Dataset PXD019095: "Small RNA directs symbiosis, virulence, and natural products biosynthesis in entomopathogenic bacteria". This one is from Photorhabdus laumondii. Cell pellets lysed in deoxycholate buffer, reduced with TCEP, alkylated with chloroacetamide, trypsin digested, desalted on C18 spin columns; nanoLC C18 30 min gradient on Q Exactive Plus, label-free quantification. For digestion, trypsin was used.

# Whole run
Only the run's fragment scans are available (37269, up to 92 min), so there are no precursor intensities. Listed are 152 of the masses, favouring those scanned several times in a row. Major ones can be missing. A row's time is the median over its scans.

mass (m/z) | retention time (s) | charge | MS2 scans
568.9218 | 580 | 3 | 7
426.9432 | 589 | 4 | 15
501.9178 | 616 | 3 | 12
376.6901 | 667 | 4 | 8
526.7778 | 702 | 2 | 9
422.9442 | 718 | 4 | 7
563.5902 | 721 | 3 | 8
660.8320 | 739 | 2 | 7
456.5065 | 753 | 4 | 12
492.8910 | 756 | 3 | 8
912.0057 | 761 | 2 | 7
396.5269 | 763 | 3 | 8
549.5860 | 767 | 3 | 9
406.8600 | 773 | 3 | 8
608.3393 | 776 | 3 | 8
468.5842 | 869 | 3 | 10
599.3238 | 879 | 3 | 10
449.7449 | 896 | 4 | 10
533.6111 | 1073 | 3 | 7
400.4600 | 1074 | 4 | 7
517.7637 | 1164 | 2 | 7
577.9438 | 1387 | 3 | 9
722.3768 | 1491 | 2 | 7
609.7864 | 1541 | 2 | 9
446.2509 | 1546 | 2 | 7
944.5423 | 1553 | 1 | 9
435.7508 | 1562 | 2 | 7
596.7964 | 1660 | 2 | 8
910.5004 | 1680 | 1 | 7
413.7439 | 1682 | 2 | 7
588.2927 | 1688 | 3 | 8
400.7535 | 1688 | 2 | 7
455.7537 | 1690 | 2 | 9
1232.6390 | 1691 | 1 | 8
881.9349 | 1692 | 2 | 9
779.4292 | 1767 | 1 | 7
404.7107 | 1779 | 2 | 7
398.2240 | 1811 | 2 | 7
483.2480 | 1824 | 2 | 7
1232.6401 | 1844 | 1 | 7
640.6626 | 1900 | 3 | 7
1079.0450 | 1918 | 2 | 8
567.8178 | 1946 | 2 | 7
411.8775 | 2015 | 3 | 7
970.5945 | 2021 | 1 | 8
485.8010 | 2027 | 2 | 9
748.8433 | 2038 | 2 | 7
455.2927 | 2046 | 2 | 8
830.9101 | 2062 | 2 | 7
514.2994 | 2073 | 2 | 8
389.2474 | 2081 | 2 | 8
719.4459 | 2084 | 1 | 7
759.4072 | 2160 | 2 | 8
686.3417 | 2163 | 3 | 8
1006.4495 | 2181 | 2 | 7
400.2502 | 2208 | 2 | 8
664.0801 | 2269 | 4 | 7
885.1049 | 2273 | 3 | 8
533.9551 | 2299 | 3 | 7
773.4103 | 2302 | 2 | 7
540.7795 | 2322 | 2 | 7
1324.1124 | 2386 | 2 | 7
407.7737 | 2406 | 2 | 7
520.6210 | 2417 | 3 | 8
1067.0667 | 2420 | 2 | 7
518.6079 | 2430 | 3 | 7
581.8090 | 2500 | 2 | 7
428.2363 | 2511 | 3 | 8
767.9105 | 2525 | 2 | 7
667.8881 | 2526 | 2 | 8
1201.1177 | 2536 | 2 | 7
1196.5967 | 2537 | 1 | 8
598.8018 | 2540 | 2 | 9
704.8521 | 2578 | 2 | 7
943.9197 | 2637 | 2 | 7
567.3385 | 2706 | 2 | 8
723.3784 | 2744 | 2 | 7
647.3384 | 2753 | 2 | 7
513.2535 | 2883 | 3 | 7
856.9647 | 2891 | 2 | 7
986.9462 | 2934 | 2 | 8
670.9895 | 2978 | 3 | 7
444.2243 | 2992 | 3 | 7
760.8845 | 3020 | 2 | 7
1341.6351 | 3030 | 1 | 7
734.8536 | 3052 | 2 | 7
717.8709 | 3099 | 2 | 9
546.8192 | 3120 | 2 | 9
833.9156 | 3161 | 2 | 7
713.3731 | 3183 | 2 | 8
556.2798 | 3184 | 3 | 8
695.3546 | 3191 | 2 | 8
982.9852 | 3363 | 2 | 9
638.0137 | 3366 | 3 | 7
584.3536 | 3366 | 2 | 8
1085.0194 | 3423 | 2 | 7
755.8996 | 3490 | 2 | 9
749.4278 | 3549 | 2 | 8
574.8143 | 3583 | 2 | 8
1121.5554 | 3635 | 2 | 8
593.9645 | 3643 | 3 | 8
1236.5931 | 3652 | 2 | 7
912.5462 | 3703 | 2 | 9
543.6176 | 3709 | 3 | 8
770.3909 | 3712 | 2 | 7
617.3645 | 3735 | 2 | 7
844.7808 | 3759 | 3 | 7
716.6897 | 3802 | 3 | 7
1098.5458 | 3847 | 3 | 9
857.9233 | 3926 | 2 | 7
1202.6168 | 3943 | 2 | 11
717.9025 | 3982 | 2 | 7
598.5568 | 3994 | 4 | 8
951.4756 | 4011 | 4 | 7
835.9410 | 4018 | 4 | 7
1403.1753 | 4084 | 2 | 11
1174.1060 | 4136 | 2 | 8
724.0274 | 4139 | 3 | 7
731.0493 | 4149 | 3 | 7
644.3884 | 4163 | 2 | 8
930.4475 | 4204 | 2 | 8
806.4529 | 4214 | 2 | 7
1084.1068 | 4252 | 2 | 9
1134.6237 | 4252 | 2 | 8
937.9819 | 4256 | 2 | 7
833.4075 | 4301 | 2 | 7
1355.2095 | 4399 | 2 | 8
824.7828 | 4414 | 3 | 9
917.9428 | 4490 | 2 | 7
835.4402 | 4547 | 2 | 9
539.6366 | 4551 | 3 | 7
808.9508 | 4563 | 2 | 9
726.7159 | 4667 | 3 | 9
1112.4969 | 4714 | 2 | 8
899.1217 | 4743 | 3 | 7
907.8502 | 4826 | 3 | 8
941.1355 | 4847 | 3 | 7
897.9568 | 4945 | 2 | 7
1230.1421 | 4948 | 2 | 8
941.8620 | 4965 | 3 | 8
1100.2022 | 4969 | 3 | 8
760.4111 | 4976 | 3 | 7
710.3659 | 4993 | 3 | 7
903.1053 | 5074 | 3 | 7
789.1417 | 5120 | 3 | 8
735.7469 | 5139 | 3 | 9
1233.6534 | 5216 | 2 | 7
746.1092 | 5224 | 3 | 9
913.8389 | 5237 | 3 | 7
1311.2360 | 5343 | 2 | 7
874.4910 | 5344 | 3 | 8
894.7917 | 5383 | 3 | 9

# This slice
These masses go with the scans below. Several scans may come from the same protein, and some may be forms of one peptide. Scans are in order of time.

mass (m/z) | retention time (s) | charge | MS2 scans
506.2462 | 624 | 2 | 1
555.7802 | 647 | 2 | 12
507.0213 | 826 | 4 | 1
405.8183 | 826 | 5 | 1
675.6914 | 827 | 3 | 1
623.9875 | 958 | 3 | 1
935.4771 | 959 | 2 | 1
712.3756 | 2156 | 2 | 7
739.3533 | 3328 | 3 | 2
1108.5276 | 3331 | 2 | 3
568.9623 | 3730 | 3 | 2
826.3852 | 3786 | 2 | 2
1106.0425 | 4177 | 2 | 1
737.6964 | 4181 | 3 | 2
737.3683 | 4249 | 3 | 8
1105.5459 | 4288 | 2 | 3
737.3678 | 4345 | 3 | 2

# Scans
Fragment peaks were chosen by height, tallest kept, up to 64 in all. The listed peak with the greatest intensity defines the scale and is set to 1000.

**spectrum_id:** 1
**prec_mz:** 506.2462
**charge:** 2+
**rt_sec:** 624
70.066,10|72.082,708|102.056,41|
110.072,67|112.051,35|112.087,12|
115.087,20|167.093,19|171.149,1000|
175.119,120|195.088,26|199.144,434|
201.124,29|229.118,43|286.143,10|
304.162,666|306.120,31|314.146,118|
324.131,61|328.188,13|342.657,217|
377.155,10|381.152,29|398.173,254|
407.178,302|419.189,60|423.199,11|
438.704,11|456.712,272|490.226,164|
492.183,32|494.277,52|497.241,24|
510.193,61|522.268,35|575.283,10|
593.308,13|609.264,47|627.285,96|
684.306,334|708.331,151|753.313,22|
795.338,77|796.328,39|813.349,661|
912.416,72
Possible identities:
1. VVEGHADER - 0.99
From: Peptidoglycan-associated lipoprotein (pal, A0A6L9JI69)
Peak identities: 175.12 [y1], 304.16 [y2], 419.19 [y3], 490.23 [y4], 627.29 [y5], 314.15 [y5++], 684.31 [y6], 342.66 [y6++], 813.35 [y7], 407.18 [y7++], 912.42 [y8], 456.71 [y8++], 199.14 [b2], 328.19 [b3], 522.27 [b5], 593.31 [b6], 708.33 [b7], 795.34 [y7-H2O], 796.33 [y7-NH3], 398.17 [y7-H2O++], 171.15 [a2], 494.28 [a5], 497.24 [precursor-H2O++], 167.09 [int(GH-CO)], 195.09 [int(GH)], 201.12 [int(VE-CO)], 229.12 [int(VE)], 286.14 [int(VEG)], 306.12 [int(EGH-H2O)], 324.13 [int(EGH)], 381.15 [int(GHAD)], 423.20 [int(VEGH)], 72.08 [imm. V], 102.06 [imm. E], 110.07 [imm. H], 112.09 [imm. R-NH3]

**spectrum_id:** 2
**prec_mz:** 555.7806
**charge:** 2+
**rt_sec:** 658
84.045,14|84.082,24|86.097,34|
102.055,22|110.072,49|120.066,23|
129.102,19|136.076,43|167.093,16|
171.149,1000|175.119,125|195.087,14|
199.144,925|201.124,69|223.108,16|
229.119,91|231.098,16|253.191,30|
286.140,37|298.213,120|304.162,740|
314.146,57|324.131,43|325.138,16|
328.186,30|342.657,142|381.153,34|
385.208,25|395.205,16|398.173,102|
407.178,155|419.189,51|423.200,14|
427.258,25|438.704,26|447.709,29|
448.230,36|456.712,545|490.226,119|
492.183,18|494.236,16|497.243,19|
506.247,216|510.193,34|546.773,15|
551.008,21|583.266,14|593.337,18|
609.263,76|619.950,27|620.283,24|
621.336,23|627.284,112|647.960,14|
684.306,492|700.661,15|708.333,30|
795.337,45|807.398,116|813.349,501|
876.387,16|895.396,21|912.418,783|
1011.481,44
Relative to scan 1, this peptide measures about 99.07 Da heavier. Recurring here: scan 1's y5, y5++, y6, y6++, y7, y7++, y8 and y8++. Moved by the same mass: scan 1's b3 to 427.26 (b4 here), b5 to 621.34 (b6 here), b7 to 807.40 (b8 here).
Possible identities:
1. VVVEGHADER - 0.99
From: Peptidoglycan-associated lipoprotein (pal, A0A6L9JI69)
Peak identities: 175.12 [y1], 304.16 [y2], 419.19 [y3], 490.23 [y4], 627.28 [y5], 314.15 [y5++], 684.31 [y6], 342.66 [y6++], 813.35 [y7], 407.18 [y7++], 912.42 [y8], 456.71 [y8++], 1011.48 [y9], 506.25 [y9++], 199.14 [b2], 298.21 [b3], 427.26 [b4], 621.34 [b6], 807.40 [b8], 795.34 [y7-H2O], 398.17 [y7-H2O++], 895.40 [y8-NH3], 447.71 [y8-H2O++], 497.24 [y9-H2O++], 171.15 [a2], 593.34 [a6], 546.77 [precursor-H2O++], 167.09 [int(GH-CO)], 195.09 [int(GH)], 201.12 [int(VE-CO)], 229.12 [int(VE)], 286.14 [int(VEG)], 324.13 [int(EGH)], 328.19 [int(VVE)], 381.15 [int(GHAD)], 385.21 [int(VVEG)], 423.20 [int(VEGH)], 84.05 [imm. E-H2O], 102.06 [imm. E], 110.07 [imm. H], 325.14 [int(EGH) iso1]

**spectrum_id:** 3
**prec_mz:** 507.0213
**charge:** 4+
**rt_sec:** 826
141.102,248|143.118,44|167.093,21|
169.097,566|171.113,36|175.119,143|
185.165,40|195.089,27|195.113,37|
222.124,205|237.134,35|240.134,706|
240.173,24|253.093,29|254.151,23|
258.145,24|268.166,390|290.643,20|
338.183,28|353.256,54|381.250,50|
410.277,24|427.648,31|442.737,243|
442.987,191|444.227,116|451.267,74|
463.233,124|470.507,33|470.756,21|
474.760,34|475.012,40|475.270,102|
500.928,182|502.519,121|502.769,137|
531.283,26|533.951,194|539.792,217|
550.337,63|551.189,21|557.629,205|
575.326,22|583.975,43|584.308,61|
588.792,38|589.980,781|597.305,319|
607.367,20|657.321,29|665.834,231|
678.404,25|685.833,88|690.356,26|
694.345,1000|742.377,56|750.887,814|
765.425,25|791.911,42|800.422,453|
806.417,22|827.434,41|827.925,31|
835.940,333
Possible identities:
1. EKPAVLGHDEAAYAKNRR - 0.99
From: Peptidoglycan-associated lipoprotein (pal, A0A6L9JI69)
Peak identities: 175.12 [y1], 475.27 [y8++], 539.79 [y9++], 597.31 [y10++], 665.83 [y11++], 444.23 [y11+++], 694.35 [y12++], 463.23 [y12+++], 750.89 [y13++], 500.93 [y13+++], 800.42 [y14++], 533.95 [y14+++], 835.94 [y15++], 557.63 [y15+++], 589.98 [y16+++], 442.74 [y16++++], 474.76 [y17++++], 258.15 [b2], 531.28 [y9-NH3++], 588.79 [y10-NH3++], 657.32 [y11-NH3++], 685.83 [y12-NH3++], 742.38 [y13-NH3++], 791.91 [y14-NH3++], 827.43 [y15-NH3++], 240.13 [b2-H2O], 169.10 [b3-H2O++], 254.15 [b5-H2O++], 502.52 [precursor-H2O++++], 502.77 [precursor-NH3++++], 143.12 [int(AV-CO)], 167.09 [int(GH-CO)], 171.11 [int(AV)], 195.09 [int(GH)], 253.09 [int(HD)], 268.17 [int(PAV)], 381.25 [int(PAVL)], 575.33 [int(PAVLGH)], 442.99 [y16++++ iso1], 475.01 [y17++++ iso1], 827.93 [y15-NH3++ iso1]

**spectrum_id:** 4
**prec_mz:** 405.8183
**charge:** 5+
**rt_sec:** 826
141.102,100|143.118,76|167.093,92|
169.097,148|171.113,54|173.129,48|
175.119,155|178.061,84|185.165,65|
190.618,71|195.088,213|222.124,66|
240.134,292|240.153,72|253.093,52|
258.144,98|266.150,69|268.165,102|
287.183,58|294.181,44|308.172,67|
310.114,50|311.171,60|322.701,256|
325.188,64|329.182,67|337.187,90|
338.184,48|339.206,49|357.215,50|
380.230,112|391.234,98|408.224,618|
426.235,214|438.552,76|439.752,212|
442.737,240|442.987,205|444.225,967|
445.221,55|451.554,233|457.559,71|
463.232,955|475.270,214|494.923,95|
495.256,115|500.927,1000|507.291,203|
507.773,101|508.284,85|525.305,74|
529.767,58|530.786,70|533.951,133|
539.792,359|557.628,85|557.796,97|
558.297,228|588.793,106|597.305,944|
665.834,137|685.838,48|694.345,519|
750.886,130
Same neutral mass as scan 3, in a different charge state and at about the same time. Recurring here: scan 3's y11++, y11+++, y12++, y12+++, y13++, y13+++, y14+++ and y15+++.
Possible identities:
1. EKPAVLGHDEAAYAKNRR - 0.99
From: Peptidoglycan-associated lipoprotein (pal, A0A6L9JI69)
Peak identities: 175.12 [y1], 287.18 [y4++], 322.70 [y5++], 439.75 [y7++], 475.27 [y8++], 539.79 [y9++], 597.31 [y10++], 665.83 [y11++], 444.23 [y11+++], 694.35 [y12++], 463.23 [y12+++], 750.89 [y13++], 500.93 [y13+++], 533.95 [y14+++], 557.63 [y15+++], 258.14 [b2], 426.24 [b4], 525.31 [b5], 530.79 [y9-H2O++], 588.79 [y10-NH3++], 685.84 [y12-NH3++], 240.13 [b2-H2O], 337.19 [b3-H2O], 169.10 [b3-H2O++], 408.22 [b4-H2O], 507.29 [b5-H2O], 339.21 [b7-H2O++], 529.77 [b10-H2O++], 143.12 [int(AV-CO)], 167.09 [int(GH-CO)], 171.11 [int(AV)], 195.09 [int(GH)], 253.09 [int(HD)], 268.17 [int(PAV)], 308.17 [int(LGH)], 310.11 [int(GHD)]

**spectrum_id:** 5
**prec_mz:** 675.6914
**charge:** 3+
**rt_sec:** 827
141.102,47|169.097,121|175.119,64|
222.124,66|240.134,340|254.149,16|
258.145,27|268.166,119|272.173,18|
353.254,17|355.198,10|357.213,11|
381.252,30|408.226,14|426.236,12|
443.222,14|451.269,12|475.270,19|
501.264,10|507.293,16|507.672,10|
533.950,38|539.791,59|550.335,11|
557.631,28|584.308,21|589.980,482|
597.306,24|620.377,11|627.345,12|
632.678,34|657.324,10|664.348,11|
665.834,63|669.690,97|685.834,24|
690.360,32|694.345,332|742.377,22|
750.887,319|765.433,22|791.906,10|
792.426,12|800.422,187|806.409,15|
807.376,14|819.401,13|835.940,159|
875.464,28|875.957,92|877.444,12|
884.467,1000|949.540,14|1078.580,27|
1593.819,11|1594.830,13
Same neutral mass as scan 4, at another charge and at about the same time. Recurring here: scan 4's y1, y8++, y9++, y10++, y11++, y12++, y13++ and y15+++.
Possible identities:
1. EKPAVLGHDEAAYAKNRR - 0.99
From: Peptidoglycan-associated lipoprotein (pal, A0A6L9JI69)
Peak identities: 175.12 [y1], 949.54 [y8], 475.27 [y8++], 1078.58 [y9], 539.79 [y9++], 597.31 [y10++], 665.83 [y11++], 694.35 [y12++], 750.89 [y13++], 800.42 [y14++], 835.94 [y15++], 557.63 [y15+++], 884.47 [y16++], 589.98 [y16+++], 632.68 [y17+++], 258.15 [b2], 355.20 [b3], 426.24 [b4], 657.32 [y11-NH3++], 685.83 [y12-NH3++], 742.38 [y13-NH3++], 791.91 [y14-NH3++], 875.46 [y16-H2O++], 875.96 [y16-NH3++], 240.13 [b2-H2O], 169.10 [b3-H2O++], 408.23 [b4-H2O], 507.29 [b5-H2O], 254.15 [b5-H2O++], 620.38 [b6-H2O], 669.69 [precursor-H2O+++], 268.17 [int(PAV)], 381.25 [int(PAVL)]

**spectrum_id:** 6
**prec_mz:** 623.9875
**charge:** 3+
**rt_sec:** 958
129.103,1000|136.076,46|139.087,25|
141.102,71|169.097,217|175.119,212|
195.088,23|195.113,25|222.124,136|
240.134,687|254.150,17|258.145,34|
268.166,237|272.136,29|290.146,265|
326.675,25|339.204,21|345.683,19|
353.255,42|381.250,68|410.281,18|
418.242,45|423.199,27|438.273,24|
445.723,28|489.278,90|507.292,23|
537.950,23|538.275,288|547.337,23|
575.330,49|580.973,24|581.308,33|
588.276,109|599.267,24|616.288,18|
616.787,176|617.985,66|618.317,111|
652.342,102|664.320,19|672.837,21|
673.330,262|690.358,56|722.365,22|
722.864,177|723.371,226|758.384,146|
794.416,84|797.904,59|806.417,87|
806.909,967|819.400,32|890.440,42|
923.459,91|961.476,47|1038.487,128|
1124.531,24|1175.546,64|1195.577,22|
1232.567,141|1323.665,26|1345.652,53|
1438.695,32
Against scan 5, the neutral mass is about 155.11 Da lighter. Recurring here: that scan's b2 and y1. Shifted by that mass, divided by the ion's charge: that scan's y8 to 794.42 (y7 here), y9 to 923.46 (y8 here), y11++ to 588.28 (y10++ here), y12++ to 616.79 (y11++ here), y13++ to 673.33 (y12++ here).
Possible identities:
1. EKPAVLGHDEAAYAKN[Deamidated]R - 0.99
From: Peptidoglycan-associated lipoprotein (pal, A0A6L9JI69)
Peak identities: 175.12 [y1], 290.15 [y2], 418.24 [y3], 489.28 [y4], 652.34 [y5], 326.68 [y5++], 794.42 [y7], 923.46 [y8], 1038.49 [y9], 1175.55 [y10], 588.28 [y10++], 1232.57 [y11], 616.79 [y11++], 1345.65 [y12], 673.33 [y12++], 722.86 [y13++], 758.38 [y14++], 806.91 [y15++], 538.28 [y15+++], 580.97 [y16+++], 258.15 [b2], 272.14 [y2-H2O], 664.32 [y12-H2O++], 797.90 [y15-H2O++], 240.13 [b2-H2O], 169.10 [b3-H2O++], 507.29 [b5-H2O], 254.15 [b5-H2O++], 339.20 [b7-H2O++], 617.99 [precursor-H2O+++], 618.32 [precursor-NH3+++], 195.09 [int(GH)], 268.17 [int(PAV)], 381.25 [int(PAVL)], 423.20 [int(LGHD)], 438.27 [int(PAVLG)], 575.33 [int(PAVLGH)], 136.08 [imm. Y], 581.31 [y16+++ iso1], 723.37 [y13++ iso1]

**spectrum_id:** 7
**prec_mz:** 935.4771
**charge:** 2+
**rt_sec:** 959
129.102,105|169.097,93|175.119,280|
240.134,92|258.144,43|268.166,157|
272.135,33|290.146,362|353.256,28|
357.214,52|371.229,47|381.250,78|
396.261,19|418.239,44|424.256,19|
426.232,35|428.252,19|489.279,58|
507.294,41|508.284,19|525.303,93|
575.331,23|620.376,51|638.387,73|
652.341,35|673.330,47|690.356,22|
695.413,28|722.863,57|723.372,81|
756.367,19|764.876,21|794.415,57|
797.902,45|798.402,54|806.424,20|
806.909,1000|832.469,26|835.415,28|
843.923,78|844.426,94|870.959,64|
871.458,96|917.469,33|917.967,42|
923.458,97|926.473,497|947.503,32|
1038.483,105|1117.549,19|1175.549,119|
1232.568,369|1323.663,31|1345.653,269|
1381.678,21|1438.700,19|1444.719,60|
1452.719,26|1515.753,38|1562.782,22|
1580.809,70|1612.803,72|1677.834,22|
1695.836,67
Same neutral mass as scan 6, in a different charge state and at about the same time. Recurring here: scan 6's y8, y9, y10, y11, y12, y12++, y13++ and y15++.
Possible identities:
1. EKPAVLGHDEAAYAKN[Deamidated]R - 0.99
From: Peptidoglycan-associated lipoprotein (pal, A0A6L9JI69)
Peak identities: 175.12 [y1], 290.15 [y2], 418.24 [y3], 489.28 [y4], 652.34 [y5], 723.37 [y6], 794.42 [y7], 923.46 [y8], 1038.48 [y9], 1175.55 [y10], 1232.57 [y11], 1345.65 [y12], 673.33 [y12++], 1444.72 [y13], 722.86 [y13++], 1515.75 [y14], 1612.80 [y15], 806.91 [y15++], 870.96 [y16++], 258.14 [b2], 426.23 [b4], 525.30 [b5], 638.39 [b6], 695.41 [b7], 832.47 [b8], 947.50 [b9], 1381.68 [b13], 1452.72 [b14], 1580.81 [b15], 1695.84 [b16], 272.14 [y2-H2O], 797.90 [y15-H2O++], 798.40 [y15-NH3++], 240.13 [b2-H2O], 507.29 [b5-H2O], 620.38 [b6-H2O], 1677.83 [b16-H2O], 926.47 [precursor-H2O++], 169.10 [int(PA)], 268.17 [int(PAV)], 381.25 [int(PAVL)], 396.26 [int(KPAV)], 575.33 [int(PAVLGH)], 871.46 [y16++ iso1]

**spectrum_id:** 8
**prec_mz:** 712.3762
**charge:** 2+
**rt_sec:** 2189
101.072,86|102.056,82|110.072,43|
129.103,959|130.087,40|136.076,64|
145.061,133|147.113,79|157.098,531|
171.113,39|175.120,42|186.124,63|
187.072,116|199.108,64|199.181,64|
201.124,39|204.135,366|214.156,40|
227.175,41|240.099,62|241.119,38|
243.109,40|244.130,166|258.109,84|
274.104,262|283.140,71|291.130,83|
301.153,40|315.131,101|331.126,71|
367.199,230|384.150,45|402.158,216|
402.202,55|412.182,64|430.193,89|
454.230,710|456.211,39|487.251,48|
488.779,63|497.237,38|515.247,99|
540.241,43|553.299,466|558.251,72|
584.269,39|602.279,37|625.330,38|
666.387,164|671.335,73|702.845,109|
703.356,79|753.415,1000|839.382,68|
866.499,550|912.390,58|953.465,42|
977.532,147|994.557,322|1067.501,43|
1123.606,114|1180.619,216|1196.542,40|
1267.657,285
Possible identities:
1. GVSGEQISIVSYGK - 0.99
From: Peptidoglycan-associated lipoprotein (pal, A0A6L9JI69)
Peak identities: 147.11 [y1], 204.14 [y2], 367.20 [y3], 454.23 [y4], 553.30 [y5], 666.39 [y6], 753.42 [y7], 866.50 [y8], 994.56 [y9], 1123.61 [y10], 1180.62 [y11], 1267.66 [y12], 157.10 [b2], 244.13 [b3], 301.15 [b4], 430.19 [b5], 558.25 [b6], 671.34 [b7], 130.09 [y1-NH3], 186.12 [y2-H2O], 977.53 [y9-NH3], 488.78 [y9-H2O++], 625.33 [y12-H2O++], 283.14 [b4-H2O], 412.18 [b5-H2O], 540.24 [b6-H2O], 129.10 [a2], 402.20 [a5], 145.06 [int(SG)], 187.07 [int(GE)], 201.12 [int(IS)], 240.10 [int(EQ-H2O)], 258.11 [int(EQ)], 274.10 [int(SGE)], 315.13 [int(GEQ)], 402.16 [int(SGEQ)], 101.07 [imm. Q], 102.06 [imm. E], 136.08 [imm. Y]

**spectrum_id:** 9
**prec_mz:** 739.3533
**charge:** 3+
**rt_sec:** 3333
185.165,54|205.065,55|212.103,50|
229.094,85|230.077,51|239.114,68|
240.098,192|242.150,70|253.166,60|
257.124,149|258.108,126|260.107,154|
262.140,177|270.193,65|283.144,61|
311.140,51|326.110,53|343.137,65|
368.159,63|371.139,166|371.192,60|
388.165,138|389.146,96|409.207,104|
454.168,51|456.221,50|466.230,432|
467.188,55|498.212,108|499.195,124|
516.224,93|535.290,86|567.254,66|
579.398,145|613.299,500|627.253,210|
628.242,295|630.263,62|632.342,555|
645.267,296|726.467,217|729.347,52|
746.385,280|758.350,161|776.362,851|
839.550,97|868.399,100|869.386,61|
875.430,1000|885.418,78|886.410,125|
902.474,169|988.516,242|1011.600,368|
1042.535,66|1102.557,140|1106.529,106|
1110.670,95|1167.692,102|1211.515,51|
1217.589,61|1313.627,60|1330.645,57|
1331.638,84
Possible identities:
1. QQMQELQNNNIVYFGFDK - 0.99
From: Peptidoglycan-associated lipoprotein (pal, A0A6L9JI69)
Peak identities: 262.14 [y2], 409.21 [y3], 466.23 [y4], 613.30 [y5], 776.36 [y6], 875.43 [y7], 988.52 [y8], 1102.56 [y9], 1330.65 [y11], 257.12 [b2], 388.17 [b3], 516.22 [b4], 645.27 [b5], 758.35 [b6], 886.41 [b7], 1313.63 [y11-NH3], 239.11 [b2-H2O], 240.10 [b2-NH3], 371.14 [b3-NH3], 498.21 [b4-H2O], 499.20 [b4-NH3], 627.25 [b5-H2O], 628.24 [b5-NH3], 868.40 [b7-H2O], 869.39 [b7-NH3], 1211.52 [b10-NH3], 229.09 [int(NN)], 242.15 [int(LQ)], 258.11 [int(QE)], 260.11 [int(QM)], 283.14 [int(YF-CO)], 311.14 [int(YF)], 343.14 [int(NNN)], 368.16 [int(YFG)], 371.19 [int(QEL)], 389.15 [int(MQE)], 456.22 [int(NNNI)], 467.19 [int(FGFD)], 1331.64 [y11 iso1]

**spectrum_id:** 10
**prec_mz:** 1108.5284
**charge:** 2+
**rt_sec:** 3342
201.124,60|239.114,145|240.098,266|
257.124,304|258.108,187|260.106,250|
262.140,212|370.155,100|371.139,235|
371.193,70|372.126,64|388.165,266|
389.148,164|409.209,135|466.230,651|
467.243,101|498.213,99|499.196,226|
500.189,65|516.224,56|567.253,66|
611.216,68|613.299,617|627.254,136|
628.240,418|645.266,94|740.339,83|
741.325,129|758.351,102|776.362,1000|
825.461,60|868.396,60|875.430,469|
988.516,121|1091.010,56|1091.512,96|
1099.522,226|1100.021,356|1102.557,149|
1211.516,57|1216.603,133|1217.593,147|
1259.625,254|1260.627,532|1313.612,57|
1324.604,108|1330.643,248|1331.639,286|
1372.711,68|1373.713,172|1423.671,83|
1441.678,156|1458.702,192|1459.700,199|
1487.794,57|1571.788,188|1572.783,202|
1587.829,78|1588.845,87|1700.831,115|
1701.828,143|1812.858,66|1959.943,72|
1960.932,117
Same neutral mass as scan 9, at another charge and at about the same time. Shared peaks include that scan's y3, y4, y5, y6, y7, y8, y9 and y11.
Possible identities:
1. QQMQELQNNNIVYFGFDK - 0.99
From: Peptidoglycan-associated lipoprotein (pal, A0A6L9JI69)
Peak identities: 262.14 [y2], 409.21 [y3], 466.23 [y4], 613.30 [y5], 776.36 [y6], 875.43 [y7], 988.52 [y8], 1102.56 [y9], 1216.60 [y10], 1330.64 [y11], 1458.70 [y12], 1571.79 [y13], 1700.83 [y14], 1959.94 [y16], 257.12 [b2], 388.17 [b3], 516.22 [b4], 645.27 [b5], 758.35 [b6], 1313.61 [y11-NH3], 1441.68 [y12-NH3], 239.11 [b2-H2O], 240.10 [b2-NH3], 370.16 [b3-H2O], 371.14 [b3-NH3], 498.21 [b4-H2O], 499.20 [b4-NH3], 627.25 [b5-H2O], 628.24 [b5-NH3], 740.34 [b6-H2O], 741.33 [b6-NH3], 868.40 [b7-H2O], 1211.52 [b10-NH3], 1324.60 [b11-NH3], 1423.67 [b12-NH3], 1099.52 [precursor-H2O++], 1100.02 [precursor-NH3++], 258.11 [int(QE)], 260.11 [int(QM)], 371.19 [int(QEL)], 389.15 [int(MQE)], 1217.59 [y10 iso1], 1331.64 [y11 iso1], 1459.70 [y12 iso1], 1572.78 [y13 iso1], 1701.83 [y14 iso1], 1960.93 [y16 iso1]

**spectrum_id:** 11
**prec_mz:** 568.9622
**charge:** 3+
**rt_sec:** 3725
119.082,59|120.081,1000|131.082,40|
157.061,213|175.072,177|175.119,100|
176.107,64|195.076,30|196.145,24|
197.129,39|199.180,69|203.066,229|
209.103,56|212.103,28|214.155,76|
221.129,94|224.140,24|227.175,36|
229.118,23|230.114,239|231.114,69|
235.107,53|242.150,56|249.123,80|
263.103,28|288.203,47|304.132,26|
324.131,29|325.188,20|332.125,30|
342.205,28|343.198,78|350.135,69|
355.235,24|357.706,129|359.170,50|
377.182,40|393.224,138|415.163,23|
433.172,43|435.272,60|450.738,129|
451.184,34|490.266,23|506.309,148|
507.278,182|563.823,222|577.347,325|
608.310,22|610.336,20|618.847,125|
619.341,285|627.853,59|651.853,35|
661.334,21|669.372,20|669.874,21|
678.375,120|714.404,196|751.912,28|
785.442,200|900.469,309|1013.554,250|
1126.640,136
Possible identities:
1. SDFTQLLDAHAAFLR - 0.99
From: Peptidoglycan-associated lipoprotein (pal, A0A6L9JI69)
Peak identities: 175.12 [y1], 288.20 [y2], 435.27 [y3], 506.31 [y4], 577.35 [y5], 714.40 [y6], 357.71 [y6++], 785.44 [y7], 393.22 [y7++], 900.47 [y8], 450.74 [y8++], 1013.55 [y9], 507.28 [y9++], 1126.64 [y10], 563.82 [y10++], 627.85 [y11++], 678.38 [y12++], 751.91 [y13++], 203.07 [b2], 350.14 [b3], 451.18 [b4], 618.85 [y11-H2O++], 619.34 [y11-NH3++], 669.37 [y12-H2O++], 332.13 [b3-H2O], 433.17 [b4-H2O], 175.07 [a2], 199.18 [int(LL-CO)], 209.10 [int(AH)], 212.10 [int(TQ-H2O)], 214.16 [int(QL-CO)], 221.13 [int(FT-CO)], 227.18 [int(LL)], 229.12 [int(LD)], 230.11 [int(TQ)], 231.11 [int(FT-H2O)], 235.11 [int(DF-CO)], 242.15 [int(QL)], 249.12 [int(FT)], 263.10 [int(DF)], 324.13 [int(DAH)], 325.19 [int(TQL-H2O)], 342.21 [int(LLD)], 343.20 [int(TQL)], 355.24 [int(QLL)], 359.17 [int(FTQ-H2O)], 377.18 [int(FTQ)], 490.27 [int(FTQL)], 120.08 [imm. F], 669.87 [y12-H2O++ iso1]

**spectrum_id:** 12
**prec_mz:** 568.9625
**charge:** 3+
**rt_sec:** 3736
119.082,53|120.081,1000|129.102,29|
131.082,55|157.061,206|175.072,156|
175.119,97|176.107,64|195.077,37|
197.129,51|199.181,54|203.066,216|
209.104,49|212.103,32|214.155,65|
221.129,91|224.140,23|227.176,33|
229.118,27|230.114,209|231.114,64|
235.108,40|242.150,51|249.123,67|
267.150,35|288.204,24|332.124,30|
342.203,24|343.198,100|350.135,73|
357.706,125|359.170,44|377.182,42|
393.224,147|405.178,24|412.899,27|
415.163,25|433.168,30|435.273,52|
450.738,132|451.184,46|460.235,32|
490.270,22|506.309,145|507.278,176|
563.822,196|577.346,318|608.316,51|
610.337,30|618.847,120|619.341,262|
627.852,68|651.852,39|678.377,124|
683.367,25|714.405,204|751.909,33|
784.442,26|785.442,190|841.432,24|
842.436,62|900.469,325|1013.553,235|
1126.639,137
The same precursor as scan 11 and at about the same time. Recurring here: that scan's y8++, y9, y9++, y10, y10++, y11++, y12++ and y13++.
Possible identities:
1. SDFTQLLDAHAAFLR - 0.99
From: Peptidoglycan-associated lipoprotein (pal, A0A6L9JI69)
Peak identities: 175.12 [y1], 288.20 [y2], 435.27 [y3], 506.31 [y4], 577.35 [y5], 714.41 [y6], 357.71 [y6++], 785.44 [y7], 393.22 [y7++], 900.47 [y8], 450.74 [y8++], 1013.55 [y9], 507.28 [y9++], 1126.64 [y10], 563.82 [y10++], 627.85 [y11++], 678.38 [y12++], 751.91 [y13++], 203.07 [b2], 350.14 [b3], 451.18 [b4], 618.85 [y11-H2O++], 619.34 [y11-NH3++], 332.12 [b3-H2O], 433.17 [b4-H2O], 175.07 [a2], 199.18 [int(LL-CO)], 209.10 [int(AH)], 212.10 [int(TQ-H2O)], 214.16 [int(QL-CO)], 221.13 [int(FT-CO)], 227.18 [int(LL)], 229.12 [int(LD)], 230.11 [int(TQ)], 231.11 [int(FT-H2O)], 242.15 [int(QL)], 249.12 [int(FT)], 342.20 [int(LLD)], 343.20 [int(TQL)], 359.17 [int(FTQ-H2O)], 377.18 [int(FTQ)], 490.27 [int(FTQL)], 120.08 [imm. F]

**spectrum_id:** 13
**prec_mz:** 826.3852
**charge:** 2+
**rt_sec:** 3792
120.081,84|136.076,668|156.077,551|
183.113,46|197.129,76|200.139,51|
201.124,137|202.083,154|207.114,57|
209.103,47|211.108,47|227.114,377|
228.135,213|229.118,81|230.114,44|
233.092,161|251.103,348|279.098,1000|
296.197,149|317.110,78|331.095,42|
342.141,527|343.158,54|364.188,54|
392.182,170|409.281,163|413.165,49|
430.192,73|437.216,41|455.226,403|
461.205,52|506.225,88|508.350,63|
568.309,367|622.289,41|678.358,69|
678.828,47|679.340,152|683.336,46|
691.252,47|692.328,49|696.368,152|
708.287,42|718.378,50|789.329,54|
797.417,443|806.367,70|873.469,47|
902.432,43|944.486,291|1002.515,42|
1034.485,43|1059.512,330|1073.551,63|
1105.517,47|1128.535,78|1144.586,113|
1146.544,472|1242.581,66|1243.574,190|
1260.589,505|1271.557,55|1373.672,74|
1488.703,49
Possible identities:
1. YDINSDFTQLLDAH - 0.99
From: Peptidoglycan-associated lipoprotein (pal, A0A6L9JI69)
Peak identities: 156.08 [y1], 227.11 [y2], 342.14 [y3], 455.23 [y4], 568.31 [y5], 696.37 [y6], 797.42 [y7], 944.49 [y8], 1059.51 [y9], 1146.54 [y10], 1260.59 [y11], 1373.67 [y12], 1488.70 [y13], 279.10 [b2], 392.18 [b3], 506.23 [b4], 708.29 [b6], 209.10 [y2-H2O], 437.22 [y4-H2O], 678.36 [y6-H2O], 679.34 [y6-NH3], 1128.54 [y10-H2O], 1242.58 [y11-H2O], 622.29 [y11-NH3++], 678.83 [y12-NH3++], 691.25 [b6-NH3], 251.10 [a2], 364.19 [a3], 200.14 [int(IN-CO)], 201.12 [int(DI-CO)], 202.08 [int(NS)], 228.14 [int(IN)], 229.12 [int(DI)], 230.11 [int(TQ)], 317.11 [int(NSD)], 343.16 [int(DIN)], 430.19 [int(DINS)], 120.08 [imm. F], 136.08 [imm. Y]

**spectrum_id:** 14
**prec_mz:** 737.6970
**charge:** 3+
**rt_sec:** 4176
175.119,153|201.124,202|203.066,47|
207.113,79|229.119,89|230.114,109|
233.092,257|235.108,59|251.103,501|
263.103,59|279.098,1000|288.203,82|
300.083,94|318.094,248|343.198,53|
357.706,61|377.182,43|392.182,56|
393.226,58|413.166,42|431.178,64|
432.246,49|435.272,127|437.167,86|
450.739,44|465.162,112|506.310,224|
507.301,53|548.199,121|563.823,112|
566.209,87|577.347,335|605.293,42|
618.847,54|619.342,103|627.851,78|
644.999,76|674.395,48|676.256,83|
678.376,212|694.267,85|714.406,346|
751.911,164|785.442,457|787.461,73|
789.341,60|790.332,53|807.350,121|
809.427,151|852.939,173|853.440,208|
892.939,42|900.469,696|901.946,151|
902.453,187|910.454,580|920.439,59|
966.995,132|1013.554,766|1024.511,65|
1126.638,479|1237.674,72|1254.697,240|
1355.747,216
Relative to scan 12, this peptide measures about 506.20 Da heavier. Recurring here: scan 12's y8, y8++, y9, y10, y10++, y11++, y12++ and y13++.
Possible identities:
1. YDIN[Deamidated]SDFTQLLDAHAAFLR - 0.99
From: Peptidoglycan-associated lipoprotein (pal, A0A6L9JI69)
Peak identities: 175.12 [y1], 288.20 [y2], 435.27 [y3], 506.31 [y4], 577.35 [y5], 714.41 [y6], 357.71 [y6++], 785.44 [y7], 393.23 [y7++], 900.47 [y8], 450.74 [y8++], 1013.55 [y9], 1126.64 [y10], 563.82 [y10++], 1254.70 [y11], 627.85 [y11++], 1355.75 [y12], 678.38 [y12++], 751.91 [y13++], 809.43 [y14++], 852.94 [y15++], 910.45 [y16++], 967.00 [y17++], 645.00 [y17+++], 1024.51 [y18++], 279.10 [b2], 392.18 [b3], 1237.67 [y11-NH3], 618.85 [y11-H2O++], 619.34 [y11-NH3++], 901.95 [y16-NH3++], 251.10 [a2], 201.12 [int(DI-CO)], 203.07 [int(N[Deamidated]S)], 229.12 [int(DI)], 230.11 [int(TQ)], 235.11 [int(DF-CO)], 263.10 [int(DF)], 300.08 [int(N[Deamidated]SD-H2O)], 318.09 [int(N[Deamidated]SD)], 343.20 [int(TQL)], 377.18 [int(FTQ)], 431.18 [int(DIN[Deamidated]S)], 465.16 [int(N[Deamidated]SDF)], 853.44 [y15++ iso1], 902.45 [y16-NH3++ iso1]

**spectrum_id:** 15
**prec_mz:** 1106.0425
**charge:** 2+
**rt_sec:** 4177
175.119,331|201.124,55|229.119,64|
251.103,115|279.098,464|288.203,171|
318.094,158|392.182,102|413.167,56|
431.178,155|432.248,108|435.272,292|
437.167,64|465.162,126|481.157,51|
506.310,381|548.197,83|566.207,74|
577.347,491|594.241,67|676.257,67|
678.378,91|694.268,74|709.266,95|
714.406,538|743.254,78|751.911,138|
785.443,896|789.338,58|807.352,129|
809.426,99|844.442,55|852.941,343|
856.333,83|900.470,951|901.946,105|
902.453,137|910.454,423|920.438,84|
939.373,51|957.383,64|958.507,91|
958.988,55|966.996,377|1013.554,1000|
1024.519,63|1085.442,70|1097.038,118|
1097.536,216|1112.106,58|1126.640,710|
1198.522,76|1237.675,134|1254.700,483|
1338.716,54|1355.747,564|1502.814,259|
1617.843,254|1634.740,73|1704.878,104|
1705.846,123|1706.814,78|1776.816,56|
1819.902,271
Same neutral mass as scan 14, at another charge and at about the same time. The peaks in common include that scan's y12, y12++, y13++, y14++, y15++, y16++, y17++ and y18++.
Possible identities:
1. YDIN[Deamidated]SDFTQLLDAHAAFLR - 0.98
From: Peptidoglycan-associated lipoprotein (pal, A0A6L9JI69)
Peak identities: 175.12 [y1], 288.20 [y2], 435.27 [y3], 506.31 [y4], 577.35 [y5], 714.41 [y6], 785.44 [y7], 900.47 [y8], 1013.55 [y9], 1126.64 [y10], 1254.70 [y11], 1355.75 [y12], 678.38 [y12++], 1502.81 [y13], 751.91 [y13++], 1617.84 [y14], 809.43 [y14++], 1704.88 [y15], 852.94 [y15++], 1819.90 [y16], 910.45 [y16++], 967.00 [y17++], 1024.52 [y18++], 279.10 [b2], 392.18 [b3], 594.24 [b5], 709.27 [b6], 856.33 [b7], 957.38 [b8], 1085.44 [b9], 1198.52 [b10], 1634.74 [b14], 1776.82 [b16], 1237.68 [y11-NH3], 1338.72 [y12-NH3], 901.95 [y16-NH3++], 939.37 [b8-H2O], 251.10 [a2], 1097.04 [precursor-H2O++], 1097.54 [precursor-NH3++], 201.12 [int(DI-CO)], 229.12 [int(DI)], 318.09 [int(N[Deamidated]SD)], 431.18 [int(DIN[Deamidated]S)], 465.16 [int(N[Deamidated]SDF)], 902.45 [y16-NH3++ iso1]

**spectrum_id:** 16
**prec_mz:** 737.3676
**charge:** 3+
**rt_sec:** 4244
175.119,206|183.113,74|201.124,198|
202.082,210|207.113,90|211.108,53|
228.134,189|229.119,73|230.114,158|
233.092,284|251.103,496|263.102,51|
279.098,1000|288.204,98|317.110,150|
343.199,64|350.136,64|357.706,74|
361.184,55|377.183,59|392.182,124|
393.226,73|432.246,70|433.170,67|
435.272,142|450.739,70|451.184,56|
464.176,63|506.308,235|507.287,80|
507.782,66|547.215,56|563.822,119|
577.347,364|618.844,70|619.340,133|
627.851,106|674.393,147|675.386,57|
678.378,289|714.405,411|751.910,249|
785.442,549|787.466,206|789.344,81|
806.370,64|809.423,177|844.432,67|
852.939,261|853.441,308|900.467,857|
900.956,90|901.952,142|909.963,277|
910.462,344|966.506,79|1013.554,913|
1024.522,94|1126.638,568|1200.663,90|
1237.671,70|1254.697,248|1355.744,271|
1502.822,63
Compared with scan 14, this peptide measures about 0.99 Da lighter. The peaks in common include that scan's y10++, y11, y11++, y12, y12++, y13++, y14++ and y15++. Moved by the same mass, divided by the ion's charge: that scan's y16++ to 909.96, y17++ to 966.51.
Possible identities:
1. YDINSDFTQLLDAHAAFLR - 0.99
From: Peptidoglycan-associated lipoprotein (pal, A0A6L9JI69)
Peak identities: 175.12 [y1], 288.20 [y2], 435.27 [y3], 506.31 [y4], 577.35 [y5], 714.41 [y6], 357.71 [y6++], 785.44 [y7], 393.23 [y7++], 900.47 [y8], 450.74 [y8++], 1013.55 [y9], 1126.64 [y10], 563.82 [y10++], 1254.70 [y11], 627.85 [y11++], 1355.74 [y12], 678.38 [y12++], 1502.82 [y13], 751.91 [y13++], 809.42 [y14++], 852.94 [y15++], 909.96 [y16++], 966.51 [y17++], 279.10 [b2], 392.18 [b3], 1237.67 [y11-NH3], 618.84 [y11-H2O++], 619.34 [y11-NH3++], 844.43 [y15-NH3++], 900.96 [y16-H2O++], 251.10 [a2], 201.12 [int(DI-CO)], 202.08 [int(NS)], 228.13 [int(IN)], 229.12 [int(DI)], 230.11 [int(TQ)], 263.10 [int(DF)], 317.11 [int(NSD)], 343.20 [int(TQL)], 350.14 [int(SDF)], 377.18 [int(FTQ)], 451.18 [int(SDFT)], 464.18 [int(NSDF)], 853.44 [y15++ iso1], 910.46 [y16++ iso1]

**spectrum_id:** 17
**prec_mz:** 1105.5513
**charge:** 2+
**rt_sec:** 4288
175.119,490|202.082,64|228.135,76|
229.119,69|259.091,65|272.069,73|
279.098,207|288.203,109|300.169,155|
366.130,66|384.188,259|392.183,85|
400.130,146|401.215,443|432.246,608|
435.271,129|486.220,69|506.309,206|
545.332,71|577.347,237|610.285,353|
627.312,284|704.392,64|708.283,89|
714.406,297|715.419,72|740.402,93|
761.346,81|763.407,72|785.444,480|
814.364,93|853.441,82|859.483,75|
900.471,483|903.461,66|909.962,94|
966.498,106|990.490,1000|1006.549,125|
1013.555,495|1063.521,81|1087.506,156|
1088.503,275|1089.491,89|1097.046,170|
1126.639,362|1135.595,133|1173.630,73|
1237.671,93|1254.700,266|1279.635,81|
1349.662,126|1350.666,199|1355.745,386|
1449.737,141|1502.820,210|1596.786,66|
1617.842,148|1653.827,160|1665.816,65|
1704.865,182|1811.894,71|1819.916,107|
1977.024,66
Same neutral mass as scan 16, at another charge. The peaks in common include that scan's y8, y9, y10, y11, y12, y13, y16++ and y17++.
Possible identities:
1. YDINSDFTQLLDAHAAFLR - 0.99
From: Peptidoglycan-associated lipoprotein (pal, A0A6L9JI69)
Peak identities: 175.12 [y1], 288.20 [y2], 435.27 [y3], 506.31 [y4], 577.35 [y5], 714.41 [y6], 785.44 [y7], 900.47 [y8], 1013.56 [y9], 1126.64 [y10], 1254.70 [y11], 1355.75 [y12], 1502.82 [y13], 1617.84 [y14], 1704.87 [y15], 909.96 [y16++], 966.50 [y17++], 279.10 [b2], 392.18 [b3], 708.28 [b6], 1237.67 [y11-NH3], 1097.05 [precursor-NH3++], 202.08 [int(NS)], 228.14 [int(IN)], 229.12 [int(DI)], 715.42 [y6 iso1]

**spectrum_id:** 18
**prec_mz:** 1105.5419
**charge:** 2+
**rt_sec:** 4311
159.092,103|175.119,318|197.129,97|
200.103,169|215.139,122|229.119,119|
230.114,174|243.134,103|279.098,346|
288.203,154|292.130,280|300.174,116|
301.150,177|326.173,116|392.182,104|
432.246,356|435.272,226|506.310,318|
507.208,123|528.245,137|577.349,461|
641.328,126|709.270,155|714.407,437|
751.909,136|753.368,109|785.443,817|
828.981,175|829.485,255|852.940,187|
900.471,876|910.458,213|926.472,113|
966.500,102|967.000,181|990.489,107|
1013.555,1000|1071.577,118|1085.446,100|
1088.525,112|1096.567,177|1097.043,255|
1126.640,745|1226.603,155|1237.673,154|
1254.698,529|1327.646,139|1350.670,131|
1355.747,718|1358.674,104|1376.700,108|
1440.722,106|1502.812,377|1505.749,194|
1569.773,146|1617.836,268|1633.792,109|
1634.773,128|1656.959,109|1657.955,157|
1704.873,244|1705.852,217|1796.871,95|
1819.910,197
The same neutral mass as scan 16, at another charge. The peaks in common include that scan's y9, y10, y11, y12, y13, y13++, y15++ and y17++.
Possible identities:
1. YDINSDFTQLLDAHAAFLR - 0.90
From: Peptidoglycan-associated lipoprotein (pal, A0A6L9JI69)
Peak identities: 175.12 [y1], 288.20 [y2], 435.27 [y3], 506.31 [y4], 577.35 [y5], 714.41 [y6], 785.44 [y7], 900.47 [y8], 1013.56 [y9], 1126.64 [y10], 1254.70 [y11], 1355.75 [y12], 1502.81 [y13], 751.91 [y13++], 1617.84 [y14], 1704.87 [y15], 852.94 [y15++], 966.50 [y17++], 279.10 [b2], 392.18 [b3], 1237.67 [y11-NH3], 1097.04 [precursor-NH3++], 229.12 [int(DI)], 230.11 [int(TQ)], 967.00 [y17++ iso1], 1705.85 [y15 iso1]

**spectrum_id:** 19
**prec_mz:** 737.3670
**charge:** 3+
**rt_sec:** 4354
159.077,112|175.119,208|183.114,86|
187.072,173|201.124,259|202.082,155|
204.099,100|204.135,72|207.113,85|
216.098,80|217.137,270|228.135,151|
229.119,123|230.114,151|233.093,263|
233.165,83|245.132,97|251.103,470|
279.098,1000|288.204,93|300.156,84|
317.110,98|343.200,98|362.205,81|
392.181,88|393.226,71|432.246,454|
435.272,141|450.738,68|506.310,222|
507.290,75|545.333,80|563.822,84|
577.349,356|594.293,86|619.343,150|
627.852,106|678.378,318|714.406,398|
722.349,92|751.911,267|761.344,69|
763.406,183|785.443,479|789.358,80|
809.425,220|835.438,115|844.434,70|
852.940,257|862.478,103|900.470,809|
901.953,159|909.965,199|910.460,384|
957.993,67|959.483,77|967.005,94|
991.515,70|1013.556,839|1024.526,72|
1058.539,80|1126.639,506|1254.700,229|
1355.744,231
Same precursor as scan 16, but 2 min later. Shared peaks include scan 16's y11, y11++, y12, y12++, y13++, y14++, y15++ and y16++.
Possible identities:
1. YDINSDFTQLLDAHAAFLR - 0.99
From: Peptidoglycan-associated lipoprotein (pal, A0A6L9JI69)
Peak identities: 175.12 [y1], 288.20 [y2], 435.27 [y3], 506.31 [y4], 577.35 [y5], 714.41 [y6], 785.44 [y7], 393.23 [y7++], 900.47 [y8], 450.74 [y8++], 1013.56 [y9], 1126.64 [y10], 563.82 [y10++], 1254.70 [y11], 627.85 [y11++], 1355.74 [y12], 678.38 [y12++], 751.91 [y13++], 809.43 [y14++], 852.94 [y15++], 909.97 [y16++], 279.10 [b2], 392.18 [b3], 619.34 [y11-NH3++], 844.43 [y15-NH3++], 957.99 [y17-NH3++], 251.10 [a2], 159.08 [int(DA-CO)], 187.07 [int(DA)], 201.12 [int(DI-CO)], 202.08 [int(NS)], 228.14 [int(IN)], 229.12 [int(DI)], 230.11 [int(TQ)], 300.16 [int(LDA)], 317.11 [int(NSD)], 343.20 [int(TQL)], 910.46 [y16++ iso1]

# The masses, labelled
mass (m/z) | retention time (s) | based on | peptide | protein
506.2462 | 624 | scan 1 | VVEGHADER | pal
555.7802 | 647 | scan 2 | VVVEGHADER | pal
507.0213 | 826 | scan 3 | EKPAVLGHDEAAYAKNRR | pal
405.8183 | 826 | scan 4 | EKPAVLGHDEAAYAKNRR | pal
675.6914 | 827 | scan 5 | EKPAVLGHDEAAYAKNRR | pal
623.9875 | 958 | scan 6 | EKPAVLGHDEAAYAKN[Deamidated]R | pal
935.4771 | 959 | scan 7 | EKPAVLGHDEAAYAKN[Deamidated]R | pal
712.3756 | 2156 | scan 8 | GVSGEQISIVSYGK | pal
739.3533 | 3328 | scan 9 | QQMQELQNNNIVYFGFDK | pal
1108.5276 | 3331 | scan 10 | QQMQELQNNNIVYFGFDK | pal
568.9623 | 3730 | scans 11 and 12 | SDFTQLLDAHAAFLR | pal
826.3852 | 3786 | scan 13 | YDINSDFTQLLDAH | pal
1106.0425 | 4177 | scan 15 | YDIN[Deamidated]SDFTQLLDAHAAFLR | pal
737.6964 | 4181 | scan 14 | YDIN[Deamidated]SDFTQLLDAHAAFLR | pal
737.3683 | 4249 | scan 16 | YDINSDFTQLLDAHAAFLR | pal
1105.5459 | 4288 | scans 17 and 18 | YDINSDFTQLLDAHAAFLR | pal
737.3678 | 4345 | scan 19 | YDINSDFTQLLDAHAAFLR | pal

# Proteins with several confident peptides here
- Scans 1, 2, 3, 4, 5, 6, 7, 8, 9, 10, 11, 12, 13, 14, 15, 16, 17, 18 and 19: 9 peptides of Peptidoglycan-associated lipoprotein (pal, A0A6L9JI69). These scans cover residues 53-89, 96-105 and 130-161 of its 166 residues.